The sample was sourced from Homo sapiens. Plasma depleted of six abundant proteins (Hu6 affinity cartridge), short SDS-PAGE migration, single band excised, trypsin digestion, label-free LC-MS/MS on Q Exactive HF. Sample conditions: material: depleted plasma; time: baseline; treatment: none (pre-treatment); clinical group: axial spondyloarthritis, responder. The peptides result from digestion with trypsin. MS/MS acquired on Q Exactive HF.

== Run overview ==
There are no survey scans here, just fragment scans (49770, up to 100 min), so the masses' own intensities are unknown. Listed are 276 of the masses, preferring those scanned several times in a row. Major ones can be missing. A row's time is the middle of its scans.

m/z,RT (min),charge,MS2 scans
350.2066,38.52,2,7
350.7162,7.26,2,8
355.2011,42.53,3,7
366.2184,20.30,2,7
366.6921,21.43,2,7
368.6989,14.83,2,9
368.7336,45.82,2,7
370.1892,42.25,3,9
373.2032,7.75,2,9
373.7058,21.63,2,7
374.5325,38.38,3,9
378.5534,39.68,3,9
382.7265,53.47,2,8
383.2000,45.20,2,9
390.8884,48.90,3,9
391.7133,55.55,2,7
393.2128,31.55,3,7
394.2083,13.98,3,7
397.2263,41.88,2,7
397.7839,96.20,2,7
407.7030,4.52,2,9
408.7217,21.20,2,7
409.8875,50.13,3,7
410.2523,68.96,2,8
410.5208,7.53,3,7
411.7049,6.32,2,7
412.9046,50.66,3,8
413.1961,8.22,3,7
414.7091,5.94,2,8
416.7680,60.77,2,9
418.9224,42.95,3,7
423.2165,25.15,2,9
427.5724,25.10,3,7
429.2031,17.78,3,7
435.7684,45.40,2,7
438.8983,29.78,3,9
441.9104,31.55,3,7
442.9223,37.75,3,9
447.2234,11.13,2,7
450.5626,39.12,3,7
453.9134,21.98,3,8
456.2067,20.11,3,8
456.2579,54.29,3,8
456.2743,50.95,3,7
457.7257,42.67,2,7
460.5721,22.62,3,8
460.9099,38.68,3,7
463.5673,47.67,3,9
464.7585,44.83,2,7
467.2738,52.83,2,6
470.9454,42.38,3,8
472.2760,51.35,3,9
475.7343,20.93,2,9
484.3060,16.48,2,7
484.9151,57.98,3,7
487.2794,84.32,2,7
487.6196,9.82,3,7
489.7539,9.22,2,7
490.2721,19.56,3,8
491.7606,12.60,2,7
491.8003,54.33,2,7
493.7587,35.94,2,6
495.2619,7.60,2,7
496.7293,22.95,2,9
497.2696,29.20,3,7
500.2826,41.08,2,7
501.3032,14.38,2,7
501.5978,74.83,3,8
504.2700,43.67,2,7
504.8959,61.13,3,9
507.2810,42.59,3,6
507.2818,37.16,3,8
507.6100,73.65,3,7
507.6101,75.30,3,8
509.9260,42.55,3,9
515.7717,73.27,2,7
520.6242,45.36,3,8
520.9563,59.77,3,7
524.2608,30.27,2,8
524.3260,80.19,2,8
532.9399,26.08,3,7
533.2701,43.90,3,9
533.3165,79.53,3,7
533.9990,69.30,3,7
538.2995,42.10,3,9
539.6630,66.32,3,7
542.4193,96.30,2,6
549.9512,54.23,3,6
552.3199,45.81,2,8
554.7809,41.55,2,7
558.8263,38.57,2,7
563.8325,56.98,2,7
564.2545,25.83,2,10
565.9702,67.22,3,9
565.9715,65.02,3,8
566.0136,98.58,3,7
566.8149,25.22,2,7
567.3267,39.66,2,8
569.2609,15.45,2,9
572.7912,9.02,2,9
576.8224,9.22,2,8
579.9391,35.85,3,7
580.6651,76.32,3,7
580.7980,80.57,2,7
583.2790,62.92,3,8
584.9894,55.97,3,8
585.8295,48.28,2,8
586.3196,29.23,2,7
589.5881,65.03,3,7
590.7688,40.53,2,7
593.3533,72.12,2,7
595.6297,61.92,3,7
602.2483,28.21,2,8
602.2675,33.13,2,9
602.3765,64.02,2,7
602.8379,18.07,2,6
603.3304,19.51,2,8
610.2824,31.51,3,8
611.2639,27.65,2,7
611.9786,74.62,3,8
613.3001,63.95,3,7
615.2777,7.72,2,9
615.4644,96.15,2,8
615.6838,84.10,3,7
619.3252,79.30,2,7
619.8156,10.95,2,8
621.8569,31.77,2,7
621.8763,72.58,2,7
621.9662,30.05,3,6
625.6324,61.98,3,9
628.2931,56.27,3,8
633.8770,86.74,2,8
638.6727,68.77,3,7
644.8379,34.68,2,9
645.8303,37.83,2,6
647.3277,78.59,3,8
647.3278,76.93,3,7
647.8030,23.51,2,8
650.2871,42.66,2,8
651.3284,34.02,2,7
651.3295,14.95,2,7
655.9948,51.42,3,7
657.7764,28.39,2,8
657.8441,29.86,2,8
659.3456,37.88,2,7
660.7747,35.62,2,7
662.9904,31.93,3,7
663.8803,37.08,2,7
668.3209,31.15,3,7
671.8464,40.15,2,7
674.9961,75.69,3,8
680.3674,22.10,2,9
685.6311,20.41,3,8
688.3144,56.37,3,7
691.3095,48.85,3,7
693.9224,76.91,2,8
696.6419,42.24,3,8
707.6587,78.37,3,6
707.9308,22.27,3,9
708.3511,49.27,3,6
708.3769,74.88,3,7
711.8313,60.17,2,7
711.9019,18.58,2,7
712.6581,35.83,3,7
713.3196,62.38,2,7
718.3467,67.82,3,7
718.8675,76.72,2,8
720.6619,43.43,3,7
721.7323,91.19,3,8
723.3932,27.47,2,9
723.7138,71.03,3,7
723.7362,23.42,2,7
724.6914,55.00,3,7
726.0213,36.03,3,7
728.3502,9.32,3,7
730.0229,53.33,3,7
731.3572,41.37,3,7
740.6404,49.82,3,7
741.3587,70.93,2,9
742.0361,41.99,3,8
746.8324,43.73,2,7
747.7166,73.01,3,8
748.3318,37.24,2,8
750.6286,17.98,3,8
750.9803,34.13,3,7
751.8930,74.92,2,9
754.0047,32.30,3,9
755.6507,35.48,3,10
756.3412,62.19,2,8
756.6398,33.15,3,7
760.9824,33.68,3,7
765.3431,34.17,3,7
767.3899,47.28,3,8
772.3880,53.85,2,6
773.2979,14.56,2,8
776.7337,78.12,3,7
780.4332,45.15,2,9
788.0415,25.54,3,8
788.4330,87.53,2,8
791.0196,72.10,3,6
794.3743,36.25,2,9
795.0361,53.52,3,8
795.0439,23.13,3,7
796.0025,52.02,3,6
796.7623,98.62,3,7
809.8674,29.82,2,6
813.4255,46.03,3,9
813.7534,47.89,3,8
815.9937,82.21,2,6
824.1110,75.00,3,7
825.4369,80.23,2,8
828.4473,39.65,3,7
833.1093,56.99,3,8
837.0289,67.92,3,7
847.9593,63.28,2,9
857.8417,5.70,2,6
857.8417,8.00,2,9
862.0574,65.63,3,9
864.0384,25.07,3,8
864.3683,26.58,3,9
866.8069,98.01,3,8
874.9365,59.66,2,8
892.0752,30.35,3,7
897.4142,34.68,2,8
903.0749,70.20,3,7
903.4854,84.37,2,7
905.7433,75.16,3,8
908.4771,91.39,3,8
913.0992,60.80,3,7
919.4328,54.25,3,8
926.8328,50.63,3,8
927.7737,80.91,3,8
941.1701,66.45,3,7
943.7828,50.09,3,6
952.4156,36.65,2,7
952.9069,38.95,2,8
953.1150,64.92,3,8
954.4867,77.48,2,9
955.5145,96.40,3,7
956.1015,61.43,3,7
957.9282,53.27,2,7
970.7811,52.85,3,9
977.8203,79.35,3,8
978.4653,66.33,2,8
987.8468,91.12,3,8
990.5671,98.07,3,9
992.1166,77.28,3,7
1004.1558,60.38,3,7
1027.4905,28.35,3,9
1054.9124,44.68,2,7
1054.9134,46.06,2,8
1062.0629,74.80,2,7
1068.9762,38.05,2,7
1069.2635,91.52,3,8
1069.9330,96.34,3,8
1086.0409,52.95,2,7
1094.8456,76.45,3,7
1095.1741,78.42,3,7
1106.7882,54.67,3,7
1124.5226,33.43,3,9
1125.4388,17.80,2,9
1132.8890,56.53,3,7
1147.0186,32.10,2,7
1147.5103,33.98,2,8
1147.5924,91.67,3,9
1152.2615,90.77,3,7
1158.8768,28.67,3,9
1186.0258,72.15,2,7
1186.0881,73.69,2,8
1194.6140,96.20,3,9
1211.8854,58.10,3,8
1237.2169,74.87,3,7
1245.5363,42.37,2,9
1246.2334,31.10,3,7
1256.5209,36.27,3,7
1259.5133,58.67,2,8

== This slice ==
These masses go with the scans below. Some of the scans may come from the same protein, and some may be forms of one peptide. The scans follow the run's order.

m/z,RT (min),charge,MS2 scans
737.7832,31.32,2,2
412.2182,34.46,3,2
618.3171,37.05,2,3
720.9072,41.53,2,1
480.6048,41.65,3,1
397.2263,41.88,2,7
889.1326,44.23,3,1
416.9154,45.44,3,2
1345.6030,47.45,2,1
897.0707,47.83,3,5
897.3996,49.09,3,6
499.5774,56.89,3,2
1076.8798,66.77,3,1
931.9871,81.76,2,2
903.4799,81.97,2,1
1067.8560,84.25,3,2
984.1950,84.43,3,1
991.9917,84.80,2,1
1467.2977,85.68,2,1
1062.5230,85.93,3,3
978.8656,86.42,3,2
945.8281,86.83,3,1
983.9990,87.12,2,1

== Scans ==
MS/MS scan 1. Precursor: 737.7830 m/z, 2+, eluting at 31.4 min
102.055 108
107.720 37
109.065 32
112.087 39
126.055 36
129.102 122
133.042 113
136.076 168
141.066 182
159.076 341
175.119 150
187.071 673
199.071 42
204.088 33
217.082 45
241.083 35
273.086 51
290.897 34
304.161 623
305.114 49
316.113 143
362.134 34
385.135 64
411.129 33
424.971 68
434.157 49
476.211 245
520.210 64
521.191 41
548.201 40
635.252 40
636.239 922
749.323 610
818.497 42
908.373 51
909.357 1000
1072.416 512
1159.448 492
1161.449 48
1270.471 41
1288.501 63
Matched peaks: 909.357 [y7], 636.239 [y5], 187.071 [b2], 304.161 [y2], 749.323 [y6], 1072.416 [y8], 1159.448 [y9], 159.076 [a2], 476.211 [y4], 136.076 [imm Y], 175.119 [y1], 316.113 [b3], 133.042 [imm C(cam)], 102.055 [imm E], 385.135 [b4-H2O], 1288.501 [y10], 217.082 [internal ES], 199.071 [internal ES-H2O], 1270.471 [y10-H2O], 548.201 [b5-H2O], 112.087 [imm R-NH3]
First choice: GEESYC[Carbamidomethyl]IC[Carbamidomethyl]GN[Deamidated]ER, 0.99
Source protein: Pregnancy zone protein (PZP, P20742)

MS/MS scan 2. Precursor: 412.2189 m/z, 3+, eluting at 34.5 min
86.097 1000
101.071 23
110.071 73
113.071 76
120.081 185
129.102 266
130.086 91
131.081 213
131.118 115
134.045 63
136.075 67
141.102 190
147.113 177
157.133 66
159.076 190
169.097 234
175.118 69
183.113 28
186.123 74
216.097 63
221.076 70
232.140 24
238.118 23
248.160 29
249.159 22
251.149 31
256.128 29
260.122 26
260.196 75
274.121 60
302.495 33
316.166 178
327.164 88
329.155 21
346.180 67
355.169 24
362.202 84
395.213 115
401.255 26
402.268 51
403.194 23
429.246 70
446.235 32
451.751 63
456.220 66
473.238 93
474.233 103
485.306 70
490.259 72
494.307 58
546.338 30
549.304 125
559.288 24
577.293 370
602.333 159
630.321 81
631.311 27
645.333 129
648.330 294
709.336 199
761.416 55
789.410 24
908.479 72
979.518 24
Matched peaks: 86.097 [imm L/I], 577.293 [y5], 648.330 [y6], 129.102 [y1-H2O], 169.097 [internal PA], 131.081 [a2], 141.102 [internal PA-CO], 159.076 [b2], 120.081 [imm F], 316.166 [internal PAF], 147.113 [y1], 474.233 [b5], 473.238 [y4-NH3], 130.086 [y1-NH3], 327.164 [b4], 362.202 [y3], 630.321 [y6-H2O], 490.259 [y4], 908.479 [y8], 429.246 [internal PAFL], 456.220 [b5-H2O], 216.097 [internal SQ], 761.416 [y7], 446.235 [y8-NH3(2+)], 248.160 [y2], 256.128 [b3], 631.311 [y6-NH3], 979.518 [y9], 559.288 [y5-H2O], 403.194 [internal SPAF], 101.071 [imm Q], 238.118 [b3-H2O]
First choice: ASPAFLASQNTK, 0.99
Source protein: Pregnancy zone protein (PZP, P20742)

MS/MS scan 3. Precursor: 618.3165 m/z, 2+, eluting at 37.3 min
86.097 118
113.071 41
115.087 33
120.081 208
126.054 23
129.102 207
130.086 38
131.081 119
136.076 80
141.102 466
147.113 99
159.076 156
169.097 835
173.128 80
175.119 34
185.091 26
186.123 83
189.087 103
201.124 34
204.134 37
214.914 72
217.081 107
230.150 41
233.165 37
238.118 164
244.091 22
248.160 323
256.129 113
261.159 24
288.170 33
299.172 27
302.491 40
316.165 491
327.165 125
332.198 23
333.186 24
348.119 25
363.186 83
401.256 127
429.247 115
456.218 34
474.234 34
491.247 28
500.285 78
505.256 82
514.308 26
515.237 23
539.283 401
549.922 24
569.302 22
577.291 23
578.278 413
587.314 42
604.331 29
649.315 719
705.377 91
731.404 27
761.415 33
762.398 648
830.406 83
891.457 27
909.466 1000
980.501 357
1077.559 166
Relative to scan 2, the neutral mass is about 0.98 Da heavier. The peaks in common include that scan's b2, b3, b4, b5, y1 and y2. Shifted by that mass: that scan's y3 to 363.186, y4 to 491.247, y5 to 578.278, y6 to 649.315, y7 to 762.398.
Matched peaks: 909.466 [y8], 169.097 [internal PA], 649.315 [y6], 762.398 [y7], 316.165 [internal PAF], 141.102 [internal PA-CO], 578.278 [y5], 539.283 [y10(2+)], 980.501 [y9], 248.160 [y2], 120.081 [imm F], 129.102 [y1-H2O], 1077.559 [y10], 238.118 [b3-H2O], 159.076 [b2], 327.165 [b4], 131.081 [a2], 86.097 [imm L/I], 429.247 [internal PAFL], 256.129 [b3], 217.081 [internal N[Deamidated]T], 189.087 [internal N[Deamidated]T-CO], 147.113 [y1], 363.186 [y3], 500.285 [internal PAFLA], 587.314 [b6], 230.150 [y2-H2O], 130.086 [y1-NH3], 233.165 [internal FL-CO], 474.234 [b5], 491.247 [y4], 891.457 [y8-H2O], 299.172 [a4], 185.091 [internal SP], 261.159 [internal FL], 332.198 [internal AFL], 244.091 [internal QN[Deamidated]], 569.302 [b6-H2O]
First choice: ASPAFLASQN[Deamidated]TK, 0.98
Source protein: Pregnancy zone protein (PZP, P20742)

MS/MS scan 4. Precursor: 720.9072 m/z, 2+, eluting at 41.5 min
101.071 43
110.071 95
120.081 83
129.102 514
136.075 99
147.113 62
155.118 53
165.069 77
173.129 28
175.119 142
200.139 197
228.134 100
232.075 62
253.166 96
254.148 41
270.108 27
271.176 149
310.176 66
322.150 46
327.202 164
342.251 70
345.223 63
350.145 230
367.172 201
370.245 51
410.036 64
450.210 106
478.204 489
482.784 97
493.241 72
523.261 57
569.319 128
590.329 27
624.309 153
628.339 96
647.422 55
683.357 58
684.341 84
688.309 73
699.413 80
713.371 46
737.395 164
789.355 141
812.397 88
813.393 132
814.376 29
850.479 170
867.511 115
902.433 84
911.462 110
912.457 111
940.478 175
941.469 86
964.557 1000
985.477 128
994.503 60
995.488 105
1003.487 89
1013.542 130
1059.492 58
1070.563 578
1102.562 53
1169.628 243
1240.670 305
Matched peaks: 1070.563 [y9], 1240.670 [y11], 1169.628 [y10], 200.139 [b2], 850.479 [y7], 737.395 [y6], 624.309 [y5], 271.176 [b3], 175.119 [y1], 1013.542 [y8], 569.319 [b11(2+)], 228.134 [internal AVG], 136.075 [imm Y], 253.166 [b3-H2O], 342.251 [a4], 523.261 [y4], 370.245 [b4], 101.071 [imm Q], 254.148 [b3-NH3], 590.329 [b6]
First choice: AKAVGYLITGYQR picked at isotope +1, 0.99
Source protein: Pregnancy zone protein (PZP, P20742)

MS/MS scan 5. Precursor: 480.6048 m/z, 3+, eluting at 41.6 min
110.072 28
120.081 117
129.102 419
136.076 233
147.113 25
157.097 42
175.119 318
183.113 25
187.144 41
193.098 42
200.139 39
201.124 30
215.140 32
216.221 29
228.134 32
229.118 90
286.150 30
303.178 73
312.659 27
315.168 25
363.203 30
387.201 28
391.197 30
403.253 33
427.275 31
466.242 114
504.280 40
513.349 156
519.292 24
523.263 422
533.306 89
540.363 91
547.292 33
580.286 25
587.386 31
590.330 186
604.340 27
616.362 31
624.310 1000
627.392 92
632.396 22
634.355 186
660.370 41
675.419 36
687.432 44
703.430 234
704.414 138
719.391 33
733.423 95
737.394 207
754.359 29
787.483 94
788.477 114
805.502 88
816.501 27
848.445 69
Matched peaks: 624.310 [y5], 523.263 [y4], 129.102 [internal VG-CO], 175.119 [y1], 136.076 [imm Y], 737.394 [y6], 590.330 [b6], 466.242 [y3], 303.178 [y2], 157.097 [internal VG], 187.144 [internal IT-CO], 200.139 [b2], 719.391 [y6-H2O], 228.134 [internal AVG], 215.140 [internal IT], 391.197 [internal AVGY], 286.150 [y2-NH3], 816.501 [b8], 312.659 [y5(2+)], 183.113 [b2-NH3]
First choice: AKAVGYLITGYQR, 0.99
Source protein: Pregnancy zone protein (PZP, P20742)

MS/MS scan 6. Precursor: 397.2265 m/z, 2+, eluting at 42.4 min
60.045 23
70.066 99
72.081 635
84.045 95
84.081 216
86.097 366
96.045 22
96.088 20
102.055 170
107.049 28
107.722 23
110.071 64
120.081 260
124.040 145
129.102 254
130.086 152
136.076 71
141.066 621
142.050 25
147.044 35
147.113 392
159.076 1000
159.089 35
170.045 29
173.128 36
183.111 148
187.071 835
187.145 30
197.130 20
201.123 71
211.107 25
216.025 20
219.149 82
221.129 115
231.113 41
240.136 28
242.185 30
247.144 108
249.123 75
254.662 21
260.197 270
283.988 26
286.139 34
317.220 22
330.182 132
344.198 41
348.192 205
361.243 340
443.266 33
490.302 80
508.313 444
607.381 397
Matched peaks: 159.076 [a2], 187.071 [b2], 72.081 [imm V], 508.313 [y4], 607.381 [y5], 147.113 [y1], 86.097 [imm L/I], 361.243 [y3], 260.197 [y2], 120.081 [imm F], 129.102 [y1-H2O], 84.081 [imm K-NH3], 348.192 [internal VFT], 102.055 [imm E], 130.086 [y1-NH3], 330.182 [internal VFT-H2O], 221.129 [internal FT-CO], 247.144 [internal VF], 84.045 [imm E-H2O], 219.149 [internal VF-CO], 490.302 [y4-H2O], 249.123 [internal FT], 231.113 [internal FT-H2O], 286.139 [b3], 242.185 [y2-H2O], 254.662 [y4(2+)]
First choice: GEVFTLK, 0.98
Source protein: Pregnancy zone protein (PZP, P20742)

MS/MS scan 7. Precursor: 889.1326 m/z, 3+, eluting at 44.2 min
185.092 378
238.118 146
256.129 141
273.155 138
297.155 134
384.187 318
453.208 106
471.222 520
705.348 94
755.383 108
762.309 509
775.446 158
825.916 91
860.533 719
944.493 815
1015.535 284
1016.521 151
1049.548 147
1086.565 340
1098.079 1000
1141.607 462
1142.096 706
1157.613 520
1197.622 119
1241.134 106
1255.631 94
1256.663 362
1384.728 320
Matched peaks: 1098.079 [y21(2+)], 944.493 [y8], 471.222 [b5], 1157.613 [y11], 1141.607 [y22(2+)], 185.092 [b2], 1256.663 [y12], 1086.565 [y10], 1384.728 [y13], 384.187 [b4], 1015.535 [y9], 1049.548 [y20(2+)], 238.118 [b3-H2O], 256.129 [b3], 297.155 [internal PAQ], 453.208 [b5-H2O], 1241.134 [y24(2+)], 705.348 [b14(2+)], 825.916 [b17(2+)]
First choice: SPAQSPPASHAHLQVAAAPQSLC[Carbamidomethyl]ALR, 0.90
Source protein: Pregnancy zone protein (PZP, P20742)

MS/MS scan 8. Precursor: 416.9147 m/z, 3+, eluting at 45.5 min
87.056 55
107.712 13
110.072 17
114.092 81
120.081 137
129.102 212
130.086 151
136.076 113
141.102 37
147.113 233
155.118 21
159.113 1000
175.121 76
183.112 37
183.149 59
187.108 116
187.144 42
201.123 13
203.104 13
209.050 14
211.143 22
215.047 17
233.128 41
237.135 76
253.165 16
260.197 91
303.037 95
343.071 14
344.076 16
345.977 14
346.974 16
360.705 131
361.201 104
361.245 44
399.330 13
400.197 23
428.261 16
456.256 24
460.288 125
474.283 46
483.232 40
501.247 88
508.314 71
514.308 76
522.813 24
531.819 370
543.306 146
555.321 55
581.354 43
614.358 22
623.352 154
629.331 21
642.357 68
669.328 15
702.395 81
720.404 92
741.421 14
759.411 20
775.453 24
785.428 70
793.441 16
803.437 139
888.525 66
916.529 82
Compared with scan 6, this peptide measures about 455.28 Da heavier. Recurring here: scan 6's y1, y2, y3 and y4. Moved by the same mass: that scan's b2 to 642.357 (b6 here), b3 to 741.421 (b7 here).
Matched peaks: 159.113 [a2], 531.819 [y9(2+)], 147.113 [y1], 129.102 [y1-H2O], 130.086 [y1-NH3], 543.306 [b10-NH3(2+)], 120.081 [imm F], 187.108 [b2], 260.197 [y2], 508.314 [y4], 642.357 [b6], 361.245 [y3], 581.354 [y10(2+)], 456.256 [internal IRGE], 522.813 [y9-H2O(2+)], 614.358 [a6], 793.441 [y7], 741.421 [b7]
First choice: SVIRGEVFTLK, 0.99
Source protein: Pregnancy zone protein (PZP, P20742)

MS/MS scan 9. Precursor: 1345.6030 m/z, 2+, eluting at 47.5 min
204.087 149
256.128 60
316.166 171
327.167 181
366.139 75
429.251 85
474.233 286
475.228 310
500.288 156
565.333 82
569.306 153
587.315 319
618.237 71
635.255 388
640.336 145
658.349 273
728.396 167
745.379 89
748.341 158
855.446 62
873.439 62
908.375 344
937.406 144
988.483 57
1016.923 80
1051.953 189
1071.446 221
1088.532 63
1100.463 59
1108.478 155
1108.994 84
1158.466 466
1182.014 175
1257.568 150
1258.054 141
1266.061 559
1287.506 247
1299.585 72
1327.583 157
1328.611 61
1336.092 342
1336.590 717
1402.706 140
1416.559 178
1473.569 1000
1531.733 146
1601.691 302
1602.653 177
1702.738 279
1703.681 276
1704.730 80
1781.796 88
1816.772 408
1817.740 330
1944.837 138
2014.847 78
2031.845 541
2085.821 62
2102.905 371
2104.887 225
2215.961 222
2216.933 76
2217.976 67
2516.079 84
Matched peaks: 1473.569 [y12], 1336.590 [parent-NH3(2+)], 1266.061 [y22(2+)], 2031.845 [y17], 1158.466 [y9], 1816.772 [y15], 635.255 [y5], 2102.905 [y18], 908.375 [y7], 1336.092 [parent-H2O(2+)], 587.315 [b6], 475.228 [y4], 1601.691 [y13], 474.233 [b5], 1702.738 [y14], 658.349 [b7], 1287.506 [y10], 2215.961 [y19], 1071.446 [y8], 1051.953 [y18(2+)], 327.167 [b4], 1416.559 [y11], 1182.014 [y20(2+)], 316.166 [internal PAF], 748.341 [y6], 500.288 [internal PAFLA], 1108.478 [y19(2+)], 569.306 [b6-H2O], 1257.568 [y22-NH3(2+)], 1531.733 [b15], 640.336 [b7-H2O], 1258.054 [b23(2+)], 1402.706 [b14], 1944.837 [y16], 745.379 [b8], 429.251 [internal PAFL], 2014.847 [y17-NH3], 618.237 [y5-NH3], 1088.532 [b11], 2085.821 [y18-NH3], 855.446 [b9-H2O], 873.439 [b9], 256.128 [b3]
First choice: ASPAFLASQNTKGEESYC[Carbamidomethyl]IC[Carbamidomethyl]GNER picked at isotope +1, 0.99
Source protein: Pregnancy zone protein (PZP, P20742)

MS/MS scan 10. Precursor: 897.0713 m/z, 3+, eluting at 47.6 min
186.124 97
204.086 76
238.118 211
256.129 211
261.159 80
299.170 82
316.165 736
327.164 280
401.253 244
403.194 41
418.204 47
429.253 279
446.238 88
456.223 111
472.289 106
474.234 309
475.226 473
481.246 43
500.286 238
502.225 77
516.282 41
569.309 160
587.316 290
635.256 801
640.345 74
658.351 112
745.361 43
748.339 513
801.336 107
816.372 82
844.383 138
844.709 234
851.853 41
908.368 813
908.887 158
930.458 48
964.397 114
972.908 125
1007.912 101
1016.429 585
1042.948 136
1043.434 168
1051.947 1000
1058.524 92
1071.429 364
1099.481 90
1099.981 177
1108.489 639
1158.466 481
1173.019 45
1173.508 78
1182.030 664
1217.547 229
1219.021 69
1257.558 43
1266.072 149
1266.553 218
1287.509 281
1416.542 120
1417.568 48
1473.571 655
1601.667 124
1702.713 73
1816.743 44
Relative to scan 2, the neutral mass is about 1454.56 Da heavier. The peaks in common include scan 2's b3, b4 and b5. Moved by the same mass: that scan's y1 to 1601.667 (y13 here), y2 to 1702.713 (y14 here), y3 to 1816.743 (y15 here).
Matched peaks: 1051.947 [y18(2+)], 908.368 [y7], 635.256 [y5], 316.165 [internal PAF], 1182.030 [y20(2+)], 1473.571 [y12], 1108.489 [y19(2+)], 1016.429 [y17(2+)], 748.339 [y6], 1158.466 [y9], 475.226 [y4], 1071.429 [y8], 474.234 [b5], 587.316 [b6], 1287.509 [y10], 327.164 [b4], 500.286 [internal PAFLA], 1217.547 [y21(2+)], 238.118 [y4(2+)], 256.129 [b3], 1099.981 [y19-NH3(2+)], 1043.434 [y18-NH3(2+)], 569.309 [b6-H2O], 908.887 [y15(2+)], 1266.072 [y22(2+)], 844.383 [y22(3+)], 1042.948 [y18-H2O(2+)], 972.908 [y16(2+)], 1601.667 [y13], 1416.542 [y11], 964.397 [y16-NH3(2+)], 658.351 [b7], 456.223 [b5-H2O], 801.336 [y13(2+)], 1007.912 [y17-NH3(2+)], 186.124 [internal KG], 1099.481 [b20-NH3(2+)], 446.238 [a5], 299.170 [a4], 261.159 [internal FL], 1173.508 [y20-NH3(2+)], 640.345 [b7-H2O], 1702.713 [y14], 418.204 [y3], 1173.019 [y20-H2O(2+)], 1816.743 [y15], 1257.558 [y22-NH3(2+)], 851.853 [y14(2+)], 403.194 [internal SPAF]
First choice: ASPAFLASQNTKGEESYC[Carbamidomethyl]IC[Carbamidomethyl]GNER, 0.99
Source protein: Pregnancy zone protein (PZP, P20742)

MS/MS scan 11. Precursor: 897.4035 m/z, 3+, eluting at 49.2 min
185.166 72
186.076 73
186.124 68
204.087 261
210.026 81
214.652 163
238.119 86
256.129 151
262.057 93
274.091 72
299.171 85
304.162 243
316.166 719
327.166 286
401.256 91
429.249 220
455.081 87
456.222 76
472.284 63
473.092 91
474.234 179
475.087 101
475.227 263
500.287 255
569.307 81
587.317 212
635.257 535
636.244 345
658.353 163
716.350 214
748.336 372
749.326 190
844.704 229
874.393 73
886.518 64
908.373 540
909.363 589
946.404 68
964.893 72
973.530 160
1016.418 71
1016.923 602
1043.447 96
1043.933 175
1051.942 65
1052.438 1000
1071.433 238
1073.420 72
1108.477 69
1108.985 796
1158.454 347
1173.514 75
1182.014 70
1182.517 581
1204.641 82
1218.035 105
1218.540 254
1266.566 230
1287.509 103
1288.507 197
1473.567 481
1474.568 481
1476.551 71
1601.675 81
Compared with scan 10, the neutral mass is about 1.00 Da heavier. Shared peaks include that scan's y5, y6, y7, y8, y9, y10, y12 and y13. Moved by the same mass, divided by the ion's charge: that scan's y17(2+) to 1016.923, y18(2+) to 1052.438, y19(2+) to 1108.985, y20(2+) to 1182.517, y21(2+) to 1218.035.
Matched peaks: 1052.438 [y18(2+)], 1108.985 [y19(2+)], 316.166 [internal PAF], 1016.923 [y17(2+)], 909.363 [y15(2+)], 1182.517 [y20(2+)], 908.373 [y7], 635.257 [y5], 1474.568 [y12 isotope], 1473.567 [y12], 748.336 [y6], 1158.454 [y9], 327.166 [b4], 475.227 [y4], 500.287 [internal PAFLA], 1218.540 [y21(2+) isotope], 304.162 [y2], 1071.433 [y8], 1266.566 [y22(2+)], 844.704 [y22(3+)], 429.249 [internal PAFL], 587.317 [b6], 474.234 [b5], 1043.933 [y18-NH3(2+)], 658.353 [b7], 256.129 [b3], 1218.035 [y21(2+)], 1287.509 [y10], 1043.447 [y18-H2O(2+)], 238.119 [y4(2+)], 299.171 [a4], 1601.675 [y13], 569.307 [b6-H2O], 456.222 [b5-H2O], 1173.514 [y20-H2O(2+)], 964.893 [y16-NH3(2+)], 1108.477 [b20(2+)], 186.124 [internal KG]
First choice: ASPAFLASQN[Deamidated]TKGEESYC[Carbamidomethyl]IC[Carbamidomethyl]GNER, 0.75; alternatively ASPAFLASQ[Deamidated]NTKGEESYC[Carbamidomethyl]IC[Carbamidomethyl]GNER, 0.20
Same sequence; the site is what is uncertain.
Source protein: Pregnancy zone protein (PZP, P20742)

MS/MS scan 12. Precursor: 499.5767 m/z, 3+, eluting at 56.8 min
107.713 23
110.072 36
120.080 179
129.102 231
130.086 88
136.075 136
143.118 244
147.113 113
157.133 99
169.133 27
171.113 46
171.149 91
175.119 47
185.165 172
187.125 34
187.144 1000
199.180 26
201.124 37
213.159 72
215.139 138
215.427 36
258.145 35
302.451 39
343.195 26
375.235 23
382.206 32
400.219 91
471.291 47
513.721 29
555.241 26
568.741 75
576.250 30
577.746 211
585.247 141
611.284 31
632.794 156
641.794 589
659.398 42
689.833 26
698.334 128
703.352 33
Matched peaks: 187.144 [a2], 641.794 [y11(2+)], 143.118 [internal GI-CO], 129.102 [y1-H2O], 185.165 [internal LV-CO], 632.794 [y11-H2O(2+)], 585.247 [y10(2+)], 215.139 [b2], 698.334 [y12(2+)], 147.113 [y1], 130.086 [y1-NH3], 213.159 [internal LV], 171.113 [internal GI], 258.145 [y2-H2O], 703.352 [y6], 576.250 [y10-H2O(2+)], 689.833 [y12-NH3(2+)]
First choice: TLLVEAEGIEQEK plus a calcium ion in place of two protons (+37.947 Da), site not determined, 0.40
Source protein: Pregnancy zone protein (PZP, P20742), if the peptide is right

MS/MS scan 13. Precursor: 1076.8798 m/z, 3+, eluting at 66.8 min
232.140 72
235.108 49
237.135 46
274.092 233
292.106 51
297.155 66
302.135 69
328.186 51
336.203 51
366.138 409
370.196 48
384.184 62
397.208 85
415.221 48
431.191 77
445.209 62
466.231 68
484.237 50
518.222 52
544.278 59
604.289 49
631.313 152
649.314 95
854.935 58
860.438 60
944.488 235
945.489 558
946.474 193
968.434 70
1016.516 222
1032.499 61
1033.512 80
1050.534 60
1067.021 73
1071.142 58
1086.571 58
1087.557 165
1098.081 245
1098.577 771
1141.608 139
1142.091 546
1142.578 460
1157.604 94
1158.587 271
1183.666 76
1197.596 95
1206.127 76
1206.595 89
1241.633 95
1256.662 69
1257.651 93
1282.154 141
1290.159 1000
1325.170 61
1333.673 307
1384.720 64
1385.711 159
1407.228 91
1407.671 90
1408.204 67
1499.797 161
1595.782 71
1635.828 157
Matched peaks: 1290.159 [y25(2+)], 1098.577 [y21(2+)], 945.489 [y8], 1142.091 [b23(2+)], 1333.673 [y26(2+)], 1158.587 [y11], 1016.516 [y9], 1087.557 [y10], 1385.711 [y13], 631.313 [b6-H2O], 649.314 [b6], 1241.633 [y24(2+)], 1197.596 [y23-NH3(2+)], 1257.651 [y12], 1407.228 [y27(2+)], 397.208 [b4-H2O], 1206.127 [y23(2+)], 297.155 [internal PAQ], 384.184 [internal SPAQ], 1032.499 [b10], 1325.170 [y26-NH3(2+)], 544.278 [y10(2+)], 328.186 [b3], 235.108 [internal SF], 415.221 [b4]
First choice: VDLSFSPAQSPPASHAHLQVAAAPQ[Deamidated]SLC[Carbamidomethyl]ALR picked at isotope +1, 0.90
Source protein: Pregnancy zone protein (PZP, P20742)

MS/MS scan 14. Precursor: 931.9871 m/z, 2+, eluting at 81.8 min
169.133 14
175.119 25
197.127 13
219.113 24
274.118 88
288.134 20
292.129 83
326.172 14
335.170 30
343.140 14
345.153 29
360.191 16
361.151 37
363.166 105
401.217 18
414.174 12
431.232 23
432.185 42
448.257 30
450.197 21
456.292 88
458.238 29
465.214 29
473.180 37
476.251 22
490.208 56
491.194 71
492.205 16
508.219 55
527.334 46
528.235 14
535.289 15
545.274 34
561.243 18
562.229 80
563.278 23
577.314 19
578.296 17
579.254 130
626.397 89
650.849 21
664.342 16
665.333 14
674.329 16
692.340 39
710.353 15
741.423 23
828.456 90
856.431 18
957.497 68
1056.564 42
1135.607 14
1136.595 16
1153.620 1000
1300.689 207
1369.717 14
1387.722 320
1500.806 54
Matched peaks: 1153.620 [y11], 1387.722 [y13], 1300.689 [y12], 363.166 [b4], 828.456 [y8], 626.397 [y6], 274.118 [b3-H2O], 456.292 [y4], 292.129 [b3], 957.497 [y9], 1500.806 [y14], 527.334 [y5], 1056.564 [y10], 692.340 [b7-H2O], 545.274 [b6-H2O], 448.257 [a5], 335.170 [a4], 458.238 [b5-H2O], 345.153 [b4-H2O], 175.119 [y1], 219.113 [internal FA], 563.278 [b6], 431.232 [internal SFPV], 741.423 [y7], 476.251 [b5], 650.849 [y12(2+)], 577.314 [y11(2+)], 1136.595 [y11-NH3], 710.353 [b7], 535.289 [a6], 1135.607 [y11-H2O], 169.133 [internal PV-CO], 326.172 [internal PVE], 1369.717 [y13-H2O], 197.127 [internal PV]
First choice: GSFALSFPVESDVAPIAR, 0.99
Source protein: Pregnancy zone protein (PZP, P20742)

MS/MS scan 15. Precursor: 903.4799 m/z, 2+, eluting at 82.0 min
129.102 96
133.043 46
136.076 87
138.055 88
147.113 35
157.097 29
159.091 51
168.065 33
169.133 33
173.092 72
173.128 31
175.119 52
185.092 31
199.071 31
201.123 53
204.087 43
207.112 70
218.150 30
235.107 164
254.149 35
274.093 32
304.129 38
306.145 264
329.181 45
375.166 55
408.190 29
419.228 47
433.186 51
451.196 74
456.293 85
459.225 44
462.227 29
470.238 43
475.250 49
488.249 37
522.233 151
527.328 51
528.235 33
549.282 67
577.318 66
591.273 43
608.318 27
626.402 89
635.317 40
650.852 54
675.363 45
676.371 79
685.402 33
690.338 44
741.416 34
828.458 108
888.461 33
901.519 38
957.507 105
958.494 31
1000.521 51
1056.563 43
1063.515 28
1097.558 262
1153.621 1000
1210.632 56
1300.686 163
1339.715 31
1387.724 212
Compared with scan 14, this peptide measures about 57.01 Da lighter. The peaks in common include that scan's y8, y9, y10, y11, y11(2+), y12, y12(2+) and y13. Moved by the same mass: scan 14's b3 to 235.107 (b2 here), b4 to 306.145 (b3 here), b5 to 419.228 (b4 here).
Matched peaks: 1153.621 [y11], 306.145 [b3], 1387.724 [y13], 235.107 [b2], 1300.686 [y12], 828.458 [y8], 957.507 [y9], 626.402 [y6], 456.293 [y4], 207.112 [a2], 577.318 [y11(2+)], 650.852 [y12(2+)], 201.123 [internal LS], 175.119 [y1], 527.328 [y5], 419.228 [b4], 1056.563 [y10], 635.317 [b6-H2O], 488.249 [b5-H2O], 741.416 [y7], 173.128 [internal LS-CO]
First choice: SFALSFPVESDVAPIAR, 0.99
Source protein: Pregnancy zone protein (PZP, P20742)

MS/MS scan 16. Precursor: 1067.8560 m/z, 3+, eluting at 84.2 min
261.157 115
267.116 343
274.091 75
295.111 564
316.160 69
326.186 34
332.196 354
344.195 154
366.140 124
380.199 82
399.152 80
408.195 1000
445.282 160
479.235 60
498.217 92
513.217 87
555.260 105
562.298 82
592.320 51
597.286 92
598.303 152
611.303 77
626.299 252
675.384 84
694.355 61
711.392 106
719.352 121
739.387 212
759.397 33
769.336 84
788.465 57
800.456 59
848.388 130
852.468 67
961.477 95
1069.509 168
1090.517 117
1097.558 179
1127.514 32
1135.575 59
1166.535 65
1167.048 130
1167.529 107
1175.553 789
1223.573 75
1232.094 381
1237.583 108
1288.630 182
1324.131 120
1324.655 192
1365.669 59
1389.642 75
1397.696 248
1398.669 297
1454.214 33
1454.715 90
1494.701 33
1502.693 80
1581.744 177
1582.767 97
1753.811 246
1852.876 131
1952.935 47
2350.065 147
Matched peaks: 408.195 [b3], 1175.553 [y21(2+)], 295.111 [b2], 1232.094 [y22(2+)], 332.196 [y3], 267.116 [a2], 626.299 [b5], 1397.696 [y25(2+)], 1753.811 [y15], 739.387 [b6], 1288.630 [y23(2+)], 1581.744 [y13], 1069.509 [y19(2+)], 445.282 [y4], 344.195 [b3-CH4SO], 598.303 [a5], 2350.065 [y21], 1852.876 [y16], 848.388 [y7], 1167.048 [y21-NH3(2+)], 719.352 [y6], 1324.131 [y24(2+)], 1090.517 [y9], 261.157 [y2], 1237.583 [y10], 711.392 [a6], 555.260 [b4], 961.477 [y8], 597.286 [internal PDGEVV], 498.217 [internal PDGEV], 1454.715 [y26(2+) isotope], 675.384 [b6-CH4SO], 562.298 [b5-CH4SO], 380.199 [a3], 399.152 [internal PDGE], 1223.573 [y22-NH3(2+)], 852.468 [b7], 1166.535 [y21-H2O(2+)], 1365.669 [y11], 788.465 [b7-CH4SO], 1494.701 [y12], 1454.214 [y26(2+)]
First choice: M[Oxidation]FIFAILPDGEVVGDSEKFEIENC[Carbamidomethyl]LANK, 0.99
Source protein: Pregnancy zone protein (PZP, P20742)

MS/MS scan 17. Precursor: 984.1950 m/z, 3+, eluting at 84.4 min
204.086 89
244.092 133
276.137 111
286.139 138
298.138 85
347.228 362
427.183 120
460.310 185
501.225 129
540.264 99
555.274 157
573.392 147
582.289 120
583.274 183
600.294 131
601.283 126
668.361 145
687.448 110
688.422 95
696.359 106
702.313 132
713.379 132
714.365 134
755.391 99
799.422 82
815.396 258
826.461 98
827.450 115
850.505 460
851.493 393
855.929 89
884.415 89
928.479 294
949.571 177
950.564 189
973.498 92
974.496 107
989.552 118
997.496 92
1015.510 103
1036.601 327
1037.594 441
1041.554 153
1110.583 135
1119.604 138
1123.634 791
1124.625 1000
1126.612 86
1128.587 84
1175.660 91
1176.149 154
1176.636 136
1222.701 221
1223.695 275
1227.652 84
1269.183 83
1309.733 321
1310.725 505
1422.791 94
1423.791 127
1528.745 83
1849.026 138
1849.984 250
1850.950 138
Matched peaks: 1124.625 [y10], 1310.725 [y12], 1037.594 [y9], 851.493 [y7], 347.228 [y3], 1223.695 [y11], 1849.984 [y17], 950.564 [y8], 460.310 [y4], 583.274 [b6-NH3], 1176.149 [y21(2+)], 1041.554 [b20-H2O(2+)], 573.392 [y5], 286.139 [b3], 1119.604 [y20(2+)], 1110.583 [y20-H2O(2+)], 244.092 [internal DQ], 713.379 [b7], 600.294 [b6], 501.225 [b5], 1423.791 [y13], 427.183 [internal PEAE], 582.289 [b6-H2O], 989.552 [y18(2+)], 276.137 [internal M[Oxidation]K], 974.496 [b9 isotope], 696.359 [b7-NH3], 540.264 [internal PEAEL], 755.391 [b14-H2O(2+)], 826.461 [b8], 688.422 [y6], 973.498 [b9], 855.929 [b16-NH3(2+)], 298.138 [internal PEA], 1269.183 [y23(2+)]
First choice: AVDQSVLLM[Oxidation]KPEAELSVSSVYN[Deamidated]LLTVK, 0.25
Source protein: Pregnancy zone protein (PZP, P20742), if the peptide is right

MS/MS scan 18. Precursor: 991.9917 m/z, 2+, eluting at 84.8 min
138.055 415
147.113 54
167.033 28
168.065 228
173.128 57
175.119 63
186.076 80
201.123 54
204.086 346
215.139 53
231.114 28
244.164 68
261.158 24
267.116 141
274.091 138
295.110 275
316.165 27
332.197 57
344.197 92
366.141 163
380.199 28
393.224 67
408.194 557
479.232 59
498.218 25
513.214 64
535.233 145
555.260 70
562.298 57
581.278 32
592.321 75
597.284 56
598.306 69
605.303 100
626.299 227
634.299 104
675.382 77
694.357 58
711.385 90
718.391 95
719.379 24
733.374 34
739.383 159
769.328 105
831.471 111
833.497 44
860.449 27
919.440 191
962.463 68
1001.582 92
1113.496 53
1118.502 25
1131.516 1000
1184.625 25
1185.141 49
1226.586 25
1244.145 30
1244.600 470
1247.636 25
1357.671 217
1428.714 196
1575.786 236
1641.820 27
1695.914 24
Relative to scan 16, the neutral mass is about 1218.58 Da lighter. The peaks in common include scan 16's b2, b3, b4, b5 and b6. Shifted by that mass: scan 16's y15 to 535.233 (y5 here), y16 to 634.299 (y6 here).
Matched peaks: 1131.516 [y11], 408.194 [b3], 1244.600 [y12], 295.110 [b2], 1575.786 [y15], 626.299 [b5], 1357.671 [y13], 1428.714 [y14], 919.440 [y9], 739.383 [b6], 535.233 [y5], 267.116 [a2], 634.299 [y6], 344.197 [b3-CH4SO], 711.385 [a6], 675.382 [b6-CH4SO], 555.260 [b4], 598.306 [a5], 332.197 [internal IFA], 562.298 [b5-CH4SO], 597.284 [internal PDGEVV], 147.113 [y1], 1113.496 [y11-H2O], 733.374 [y7], 380.199 [a3], 231.114 [b2-CH4SO], 1226.586 [y12-H2O], 498.218 [internal PDGEV], 261.158 [internal FI]
First choice: M[Oxidation]FIFAILPDGEVVGDSEK, 0.99
Source protein: Pregnancy zone protein (PZP, P20742)

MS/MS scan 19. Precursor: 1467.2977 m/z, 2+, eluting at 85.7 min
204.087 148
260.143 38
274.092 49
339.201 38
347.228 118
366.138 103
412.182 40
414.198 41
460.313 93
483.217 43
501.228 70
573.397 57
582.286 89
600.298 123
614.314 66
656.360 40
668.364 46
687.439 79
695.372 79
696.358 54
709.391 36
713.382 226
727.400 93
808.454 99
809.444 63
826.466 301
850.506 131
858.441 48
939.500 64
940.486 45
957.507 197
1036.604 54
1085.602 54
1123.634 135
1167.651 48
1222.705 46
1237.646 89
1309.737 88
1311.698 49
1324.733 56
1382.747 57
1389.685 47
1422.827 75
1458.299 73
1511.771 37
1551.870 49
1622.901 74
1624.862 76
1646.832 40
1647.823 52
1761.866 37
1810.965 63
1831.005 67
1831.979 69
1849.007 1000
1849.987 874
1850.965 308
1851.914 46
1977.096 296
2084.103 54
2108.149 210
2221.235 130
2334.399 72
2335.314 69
Matched peaks: 1849.007 [y17], 826.466 [b8], 1977.096 [y18], 713.382 [b7], 2108.149 [y19], 957.507 [b9], 1123.634 [y10], 850.506 [y7], 2221.235 [y20], 600.298 [b6], 347.228 [y3], 808.454 [b8-H2O], 460.313 [y4], 582.286 [b6-H2O], 1237.646 [b23(2+)], 1309.737 [y12], 695.372 [b7-H2O], 687.439 [y6], 1624.862 [b15], 1422.827 [y13], 1622.901 [y15], 1458.299 [parent-H2O(2+)], 501.228 [b5], 1831.979 [y17-NH3], 939.500 [b9-H2O], 809.444 [b8-NH3], 1810.965 [b17], 573.397 [y5], 1382.747 [b13], 1324.733 [y24(2+)], 1036.604 [y9], 696.358 [b7-NH3], 1085.602 [b10], 2084.103 [b20], 1551.870 [y14], 1311.698 [b12], 1167.651 [y21(2+)], 1222.705 [y11], 940.486 [b9-NH3], 483.217 [b5-H2O], 414.198 [b4], 260.143 [internal MK], 1511.771 [b14]
First choice: AVDQSVLLMKPEAELSVSSVYNLLTVK, 0.99
Source protein: Pregnancy zone protein (PZP, P20742)

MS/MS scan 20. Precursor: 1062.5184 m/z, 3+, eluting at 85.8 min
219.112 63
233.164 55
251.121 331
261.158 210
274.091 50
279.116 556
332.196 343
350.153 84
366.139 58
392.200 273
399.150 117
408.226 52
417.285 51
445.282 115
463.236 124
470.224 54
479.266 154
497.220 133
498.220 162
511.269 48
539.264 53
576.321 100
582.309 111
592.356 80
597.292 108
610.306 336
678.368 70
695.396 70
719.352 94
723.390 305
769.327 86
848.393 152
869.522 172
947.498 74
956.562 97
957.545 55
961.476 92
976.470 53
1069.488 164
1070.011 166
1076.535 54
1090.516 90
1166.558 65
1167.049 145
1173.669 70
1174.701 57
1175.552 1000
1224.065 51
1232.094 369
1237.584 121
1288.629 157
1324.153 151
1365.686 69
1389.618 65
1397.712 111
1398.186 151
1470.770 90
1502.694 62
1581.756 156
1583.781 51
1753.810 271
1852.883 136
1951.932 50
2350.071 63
Compared with scan 16, this peptide measures about 16.01 Da lighter. Shared peaks include that scan's y15, y16, y19(2+), y21, y21(2+), y22(2+), y23(2+) and y24(2+). Shifted by that mass: scan 16's b6 to 723.390.
Matched peaks: 1175.552 [y21(2+)], 279.116 [b2], 1232.094 [y22(2+)], 332.196 [y3], 610.306 [b5], 251.121 [a2], 723.390 [b6], 392.200 [b3], 1753.810 [y15], 261.158 [y2], 1069.488 [y19(2+)], 498.220 [internal PDGEV], 1288.629 [y23(2+)], 1581.756 [y13], 479.266 [internal FIFA], 848.393 [y7], 1324.153 [y24(2+)], 1167.049 [y21-NH3(2+)], 1852.883 [y16], 1237.584 [y10], 399.150 [internal PDGE], 445.282 [y4], 582.309 [a5], 597.292 [internal PDGEVV], 719.352 [y6], 961.476 [y8], 1090.516 [y9], 695.396 [a6], 1365.686 [y11], 1166.558 [y21-H2O(2+)], 2350.071 [y21], 219.112 [internal FA], 539.264 [b4], 976.470 [y17(2+)], 408.226 [internal FIF], 1951.932 [y17]
First choice: MFIFAILPDGEVVGDSEKFEIENC[Carbamidomethyl]LANK, 0.99
Source protein: Pregnancy zone protein (PZP, P20742)

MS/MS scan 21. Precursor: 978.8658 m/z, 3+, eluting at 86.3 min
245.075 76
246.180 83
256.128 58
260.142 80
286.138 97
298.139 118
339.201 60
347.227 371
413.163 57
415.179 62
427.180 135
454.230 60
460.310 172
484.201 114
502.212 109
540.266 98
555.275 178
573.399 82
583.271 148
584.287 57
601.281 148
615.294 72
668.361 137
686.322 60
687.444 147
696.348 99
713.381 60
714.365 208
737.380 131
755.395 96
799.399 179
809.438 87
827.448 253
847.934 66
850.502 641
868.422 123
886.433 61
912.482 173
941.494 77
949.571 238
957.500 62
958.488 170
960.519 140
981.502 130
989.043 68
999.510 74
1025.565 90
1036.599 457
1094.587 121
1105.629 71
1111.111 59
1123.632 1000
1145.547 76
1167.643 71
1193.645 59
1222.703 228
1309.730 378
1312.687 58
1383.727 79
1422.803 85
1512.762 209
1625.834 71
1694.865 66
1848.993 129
Against scan 19, the neutral mass is about 0.99 Da heavier. Recurring here: scan 19's y7, y9, y10, y11, y12, y13, y17 and y21(2+). Shifted by that mass: scan 19's b5 to 502.212, b6 to 601.281, b7 to 714.365, b8 to 827.448, b9 to 958.488.
Matched peaks: 1123.632 [y10], 850.502 [y7], 1036.599 [y9], 1309.730 [y12], 347.227 [y3], 827.448 [b8], 949.571 [y8], 1222.703 [y11], 1512.762 [b14], 714.365 [b7], 460.310 [y4], 958.488 [b9], 601.281 [b6], 583.271 [b6-H2O], 687.444 [y6], 427.180 [internal PEAE], 1848.993 [y17], 298.139 [internal PEA], 484.201 [b5-H2O], 502.212 [b5], 696.348 [b7-H2O], 540.266 [internal PEAEL], 286.138 [b3], 809.438 [b8-H2O], 1422.803 [y13], 246.180 [y2], 573.399 [y5], 260.142 [internal MK], 1383.727 [b13], 245.075 [internal DQ[Deamidated]], 1105.629 [y10-H2O], 1167.643 [y21(2+)], 1625.834 [b15], 989.043 [y18(2+)], 1694.865 [b16-H2O], 847.934 [b16-H2O(2+)], 415.179 [b4], 1111.111 [y20(2+)], 1312.687 [b12]
First choice: AVDQ[Deamidated]SVLLMKPEAELSVSSVYNLLTVK, 0.98
Source protein: Pregnancy zone protein (PZP, P20742)

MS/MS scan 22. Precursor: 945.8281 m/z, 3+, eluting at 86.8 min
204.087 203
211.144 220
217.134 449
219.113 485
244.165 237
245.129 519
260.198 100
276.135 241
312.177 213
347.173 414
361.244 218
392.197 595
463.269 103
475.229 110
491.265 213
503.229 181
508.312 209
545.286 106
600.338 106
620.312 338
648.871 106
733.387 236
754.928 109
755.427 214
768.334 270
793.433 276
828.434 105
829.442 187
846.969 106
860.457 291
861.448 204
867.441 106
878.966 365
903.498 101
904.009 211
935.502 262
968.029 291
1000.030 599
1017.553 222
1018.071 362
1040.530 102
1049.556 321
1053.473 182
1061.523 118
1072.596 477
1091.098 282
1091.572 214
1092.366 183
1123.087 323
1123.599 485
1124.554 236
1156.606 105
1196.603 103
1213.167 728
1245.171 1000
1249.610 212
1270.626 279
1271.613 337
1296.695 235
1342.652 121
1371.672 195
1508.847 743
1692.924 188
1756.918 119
Relative to scan 8, this peptide measures about 1586.74 Da heavier. Recurring here: scan 8's y2, y3, y4 and y7.
Matched peaks: 1245.171 [y21(2+)], 1508.847 [y13], 1213.167 [y21-CH4SO(2+)], 1000.030 [y17(2+)], 392.197 [internal PFF], 219.113 [b2], 347.173 [b3], 878.966 [y15(2+)], 1123.087 [y19(2+)], 1049.556 [y18(2+)], 968.029 [y17-CH4SO(2+)], 1091.098 [y19-CH4SO(2+)], 793.433 [y7], 935.502 [y16(2+)], 733.387 [internal PFFVEL], 361.244 [y3], 491.265 [internal PFFV], 508.312 [y4], 1692.924 [y15-CH4SO], 1756.918 [y15], 754.928 [y13(2+)], 846.969 [y15-CH4SO(2+)], 828.434 [y14(2+)], 260.198 [y2]
First choice: AFQPFFVELTM[Oxidation]PYSVIRGEVFTLK, 0.99
Source protein: Pregnancy zone protein (PZP, P20742)

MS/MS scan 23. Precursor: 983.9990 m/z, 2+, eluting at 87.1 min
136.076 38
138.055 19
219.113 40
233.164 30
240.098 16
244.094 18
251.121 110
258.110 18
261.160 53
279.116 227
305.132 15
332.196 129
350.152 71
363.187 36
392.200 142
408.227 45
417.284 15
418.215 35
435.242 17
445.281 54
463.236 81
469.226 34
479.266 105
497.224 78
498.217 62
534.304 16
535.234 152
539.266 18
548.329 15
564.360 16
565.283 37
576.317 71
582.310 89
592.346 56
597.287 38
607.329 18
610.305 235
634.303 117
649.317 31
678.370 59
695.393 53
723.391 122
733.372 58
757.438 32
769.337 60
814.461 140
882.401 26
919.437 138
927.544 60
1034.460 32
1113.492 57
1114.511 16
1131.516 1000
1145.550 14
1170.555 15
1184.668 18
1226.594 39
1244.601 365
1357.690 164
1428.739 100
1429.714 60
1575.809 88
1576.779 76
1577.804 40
Against scan 18, this peptide measures about 15.99 Da lighter. The peaks in common include that scan's y5, y6, y7, y9, y11, y12 and y13. Moved by the same mass: that scan's b3 to 392.200, b4 to 539.266, b5 to 610.305, b6 to 723.391.
Matched peaks: 1131.516 [y11], 1244.601 [y12], 610.305 [b5], 279.116 [b2], 1357.690 [y13], 535.234 [y5], 392.200 [b3], 919.437 [y9], 332.196 [internal IFA], 723.391 [b6], 634.303 [y6], 251.121 [a2], 479.266 [internal FIFA], 582.310 [a5], 498.217 [internal PDGEV], 733.372 [y7], 445.281 [internal IFAI], 261.160 [internal FI], 695.393 [a6], 408.227 [internal FIF], 219.113 [internal FA], 1226.594 [y12-H2O], 597.287 [internal PDGEVV], 363.187 [y3], 1034.460 [y10], 233.164 [internal FI-CO], 539.266 [b4]
First choice: MFIFAILPDGEVVGDSEK, 0.99
Source protein: Pregnancy zone protein (PZP, P20742)

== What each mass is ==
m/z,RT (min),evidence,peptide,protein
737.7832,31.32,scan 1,GEESYC[Carbamidomethyl]IC[Carbamidomethyl]GN[Deamidated]ER,PZP
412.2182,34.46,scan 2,ASPAFLASQNTK,PZP
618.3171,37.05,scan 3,ASPAFLASQN[Deamidated]TK,PZP
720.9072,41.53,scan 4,AKAVGYLITGYQR picked at isotope +1,PZP
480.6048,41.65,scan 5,AKAVGYLITGYQR,PZP
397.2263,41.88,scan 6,GEVFTLK,PZP
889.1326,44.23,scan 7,SPAQSPPASHAHLQVAAAPQSLC[Carbamidomethyl]ALR,PZP
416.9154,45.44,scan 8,SVIRGEVFTLK,PZP
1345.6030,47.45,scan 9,ASPAFLASQNTKGEESYC[Carbamidomethyl]IC[Carbamidomethyl]GNER picked at isotope +1,PZP
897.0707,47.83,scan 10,ASPAFLASQNTKGEESYC[Carbamidomethyl]IC[Carbamidomethyl]GNER,PZP
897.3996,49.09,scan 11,ASPAFLASQN[Deamidated]TKGEESYC[Carbamidomethyl]IC[Carbamidomethyl]GNER (site uncertain),PZP
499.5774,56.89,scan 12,"TLLVEAEGIEQEK plus a calcium ion in place of two protons (+37.947 Da), site not determined (only a guess)","PZP, if the peptide is right"
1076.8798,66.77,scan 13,VDLSFSPAQSPPASHAHLQVAAAPQ[Deamidated]SLC[Carbamidomethyl]ALR picked at isotope +1,PZP
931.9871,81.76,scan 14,GSFALSFPVESDVAPIAR,PZP
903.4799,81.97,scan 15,SFALSFPVESDVAPIAR,PZP
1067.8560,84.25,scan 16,M[Oxidation]FIFAILPDGEVVGDSEKFEIENC[Carbamidomethyl]LANK,PZP
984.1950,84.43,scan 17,AVDQSVLLM[Oxidation]KPEAELSVSSVYN[Deamidated]LLTVK (only a guess),"PZP, if the peptide is right"
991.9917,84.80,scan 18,M[Oxidation]FIFAILPDGEVVGDSEK,PZP
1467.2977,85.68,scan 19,AVDQSVLLMKPEAELSVSSVYNLLTVK,PZP
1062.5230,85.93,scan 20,MFIFAILPDGEVVGDSEKFEIENC[Carbamidomethyl]LANK,PZP
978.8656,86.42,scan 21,AVDQ[Deamidated]SVLLMKPEAELSVSSVYNLLTVK,PZP
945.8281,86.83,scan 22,AFQPFFVELTM[Oxidation]PYSVIRGEVFTLK,PZP
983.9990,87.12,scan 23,MFIFAILPDGEVVGDSEK,PZP

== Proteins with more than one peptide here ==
- Scans 1, 2, 3, 4, 5, 6, 7, 8, 9, 10, 11, 13, 14, 15, 16, 18, 19, 20, 21, 22 and 23: 14 peptides of Pregnancy zone protein (PZP, P20742). These scans cover residues 518-621, 794-817, 836-859 and 1008-1020 of its 1482 residues. Scans 12 and 17 may belong here too.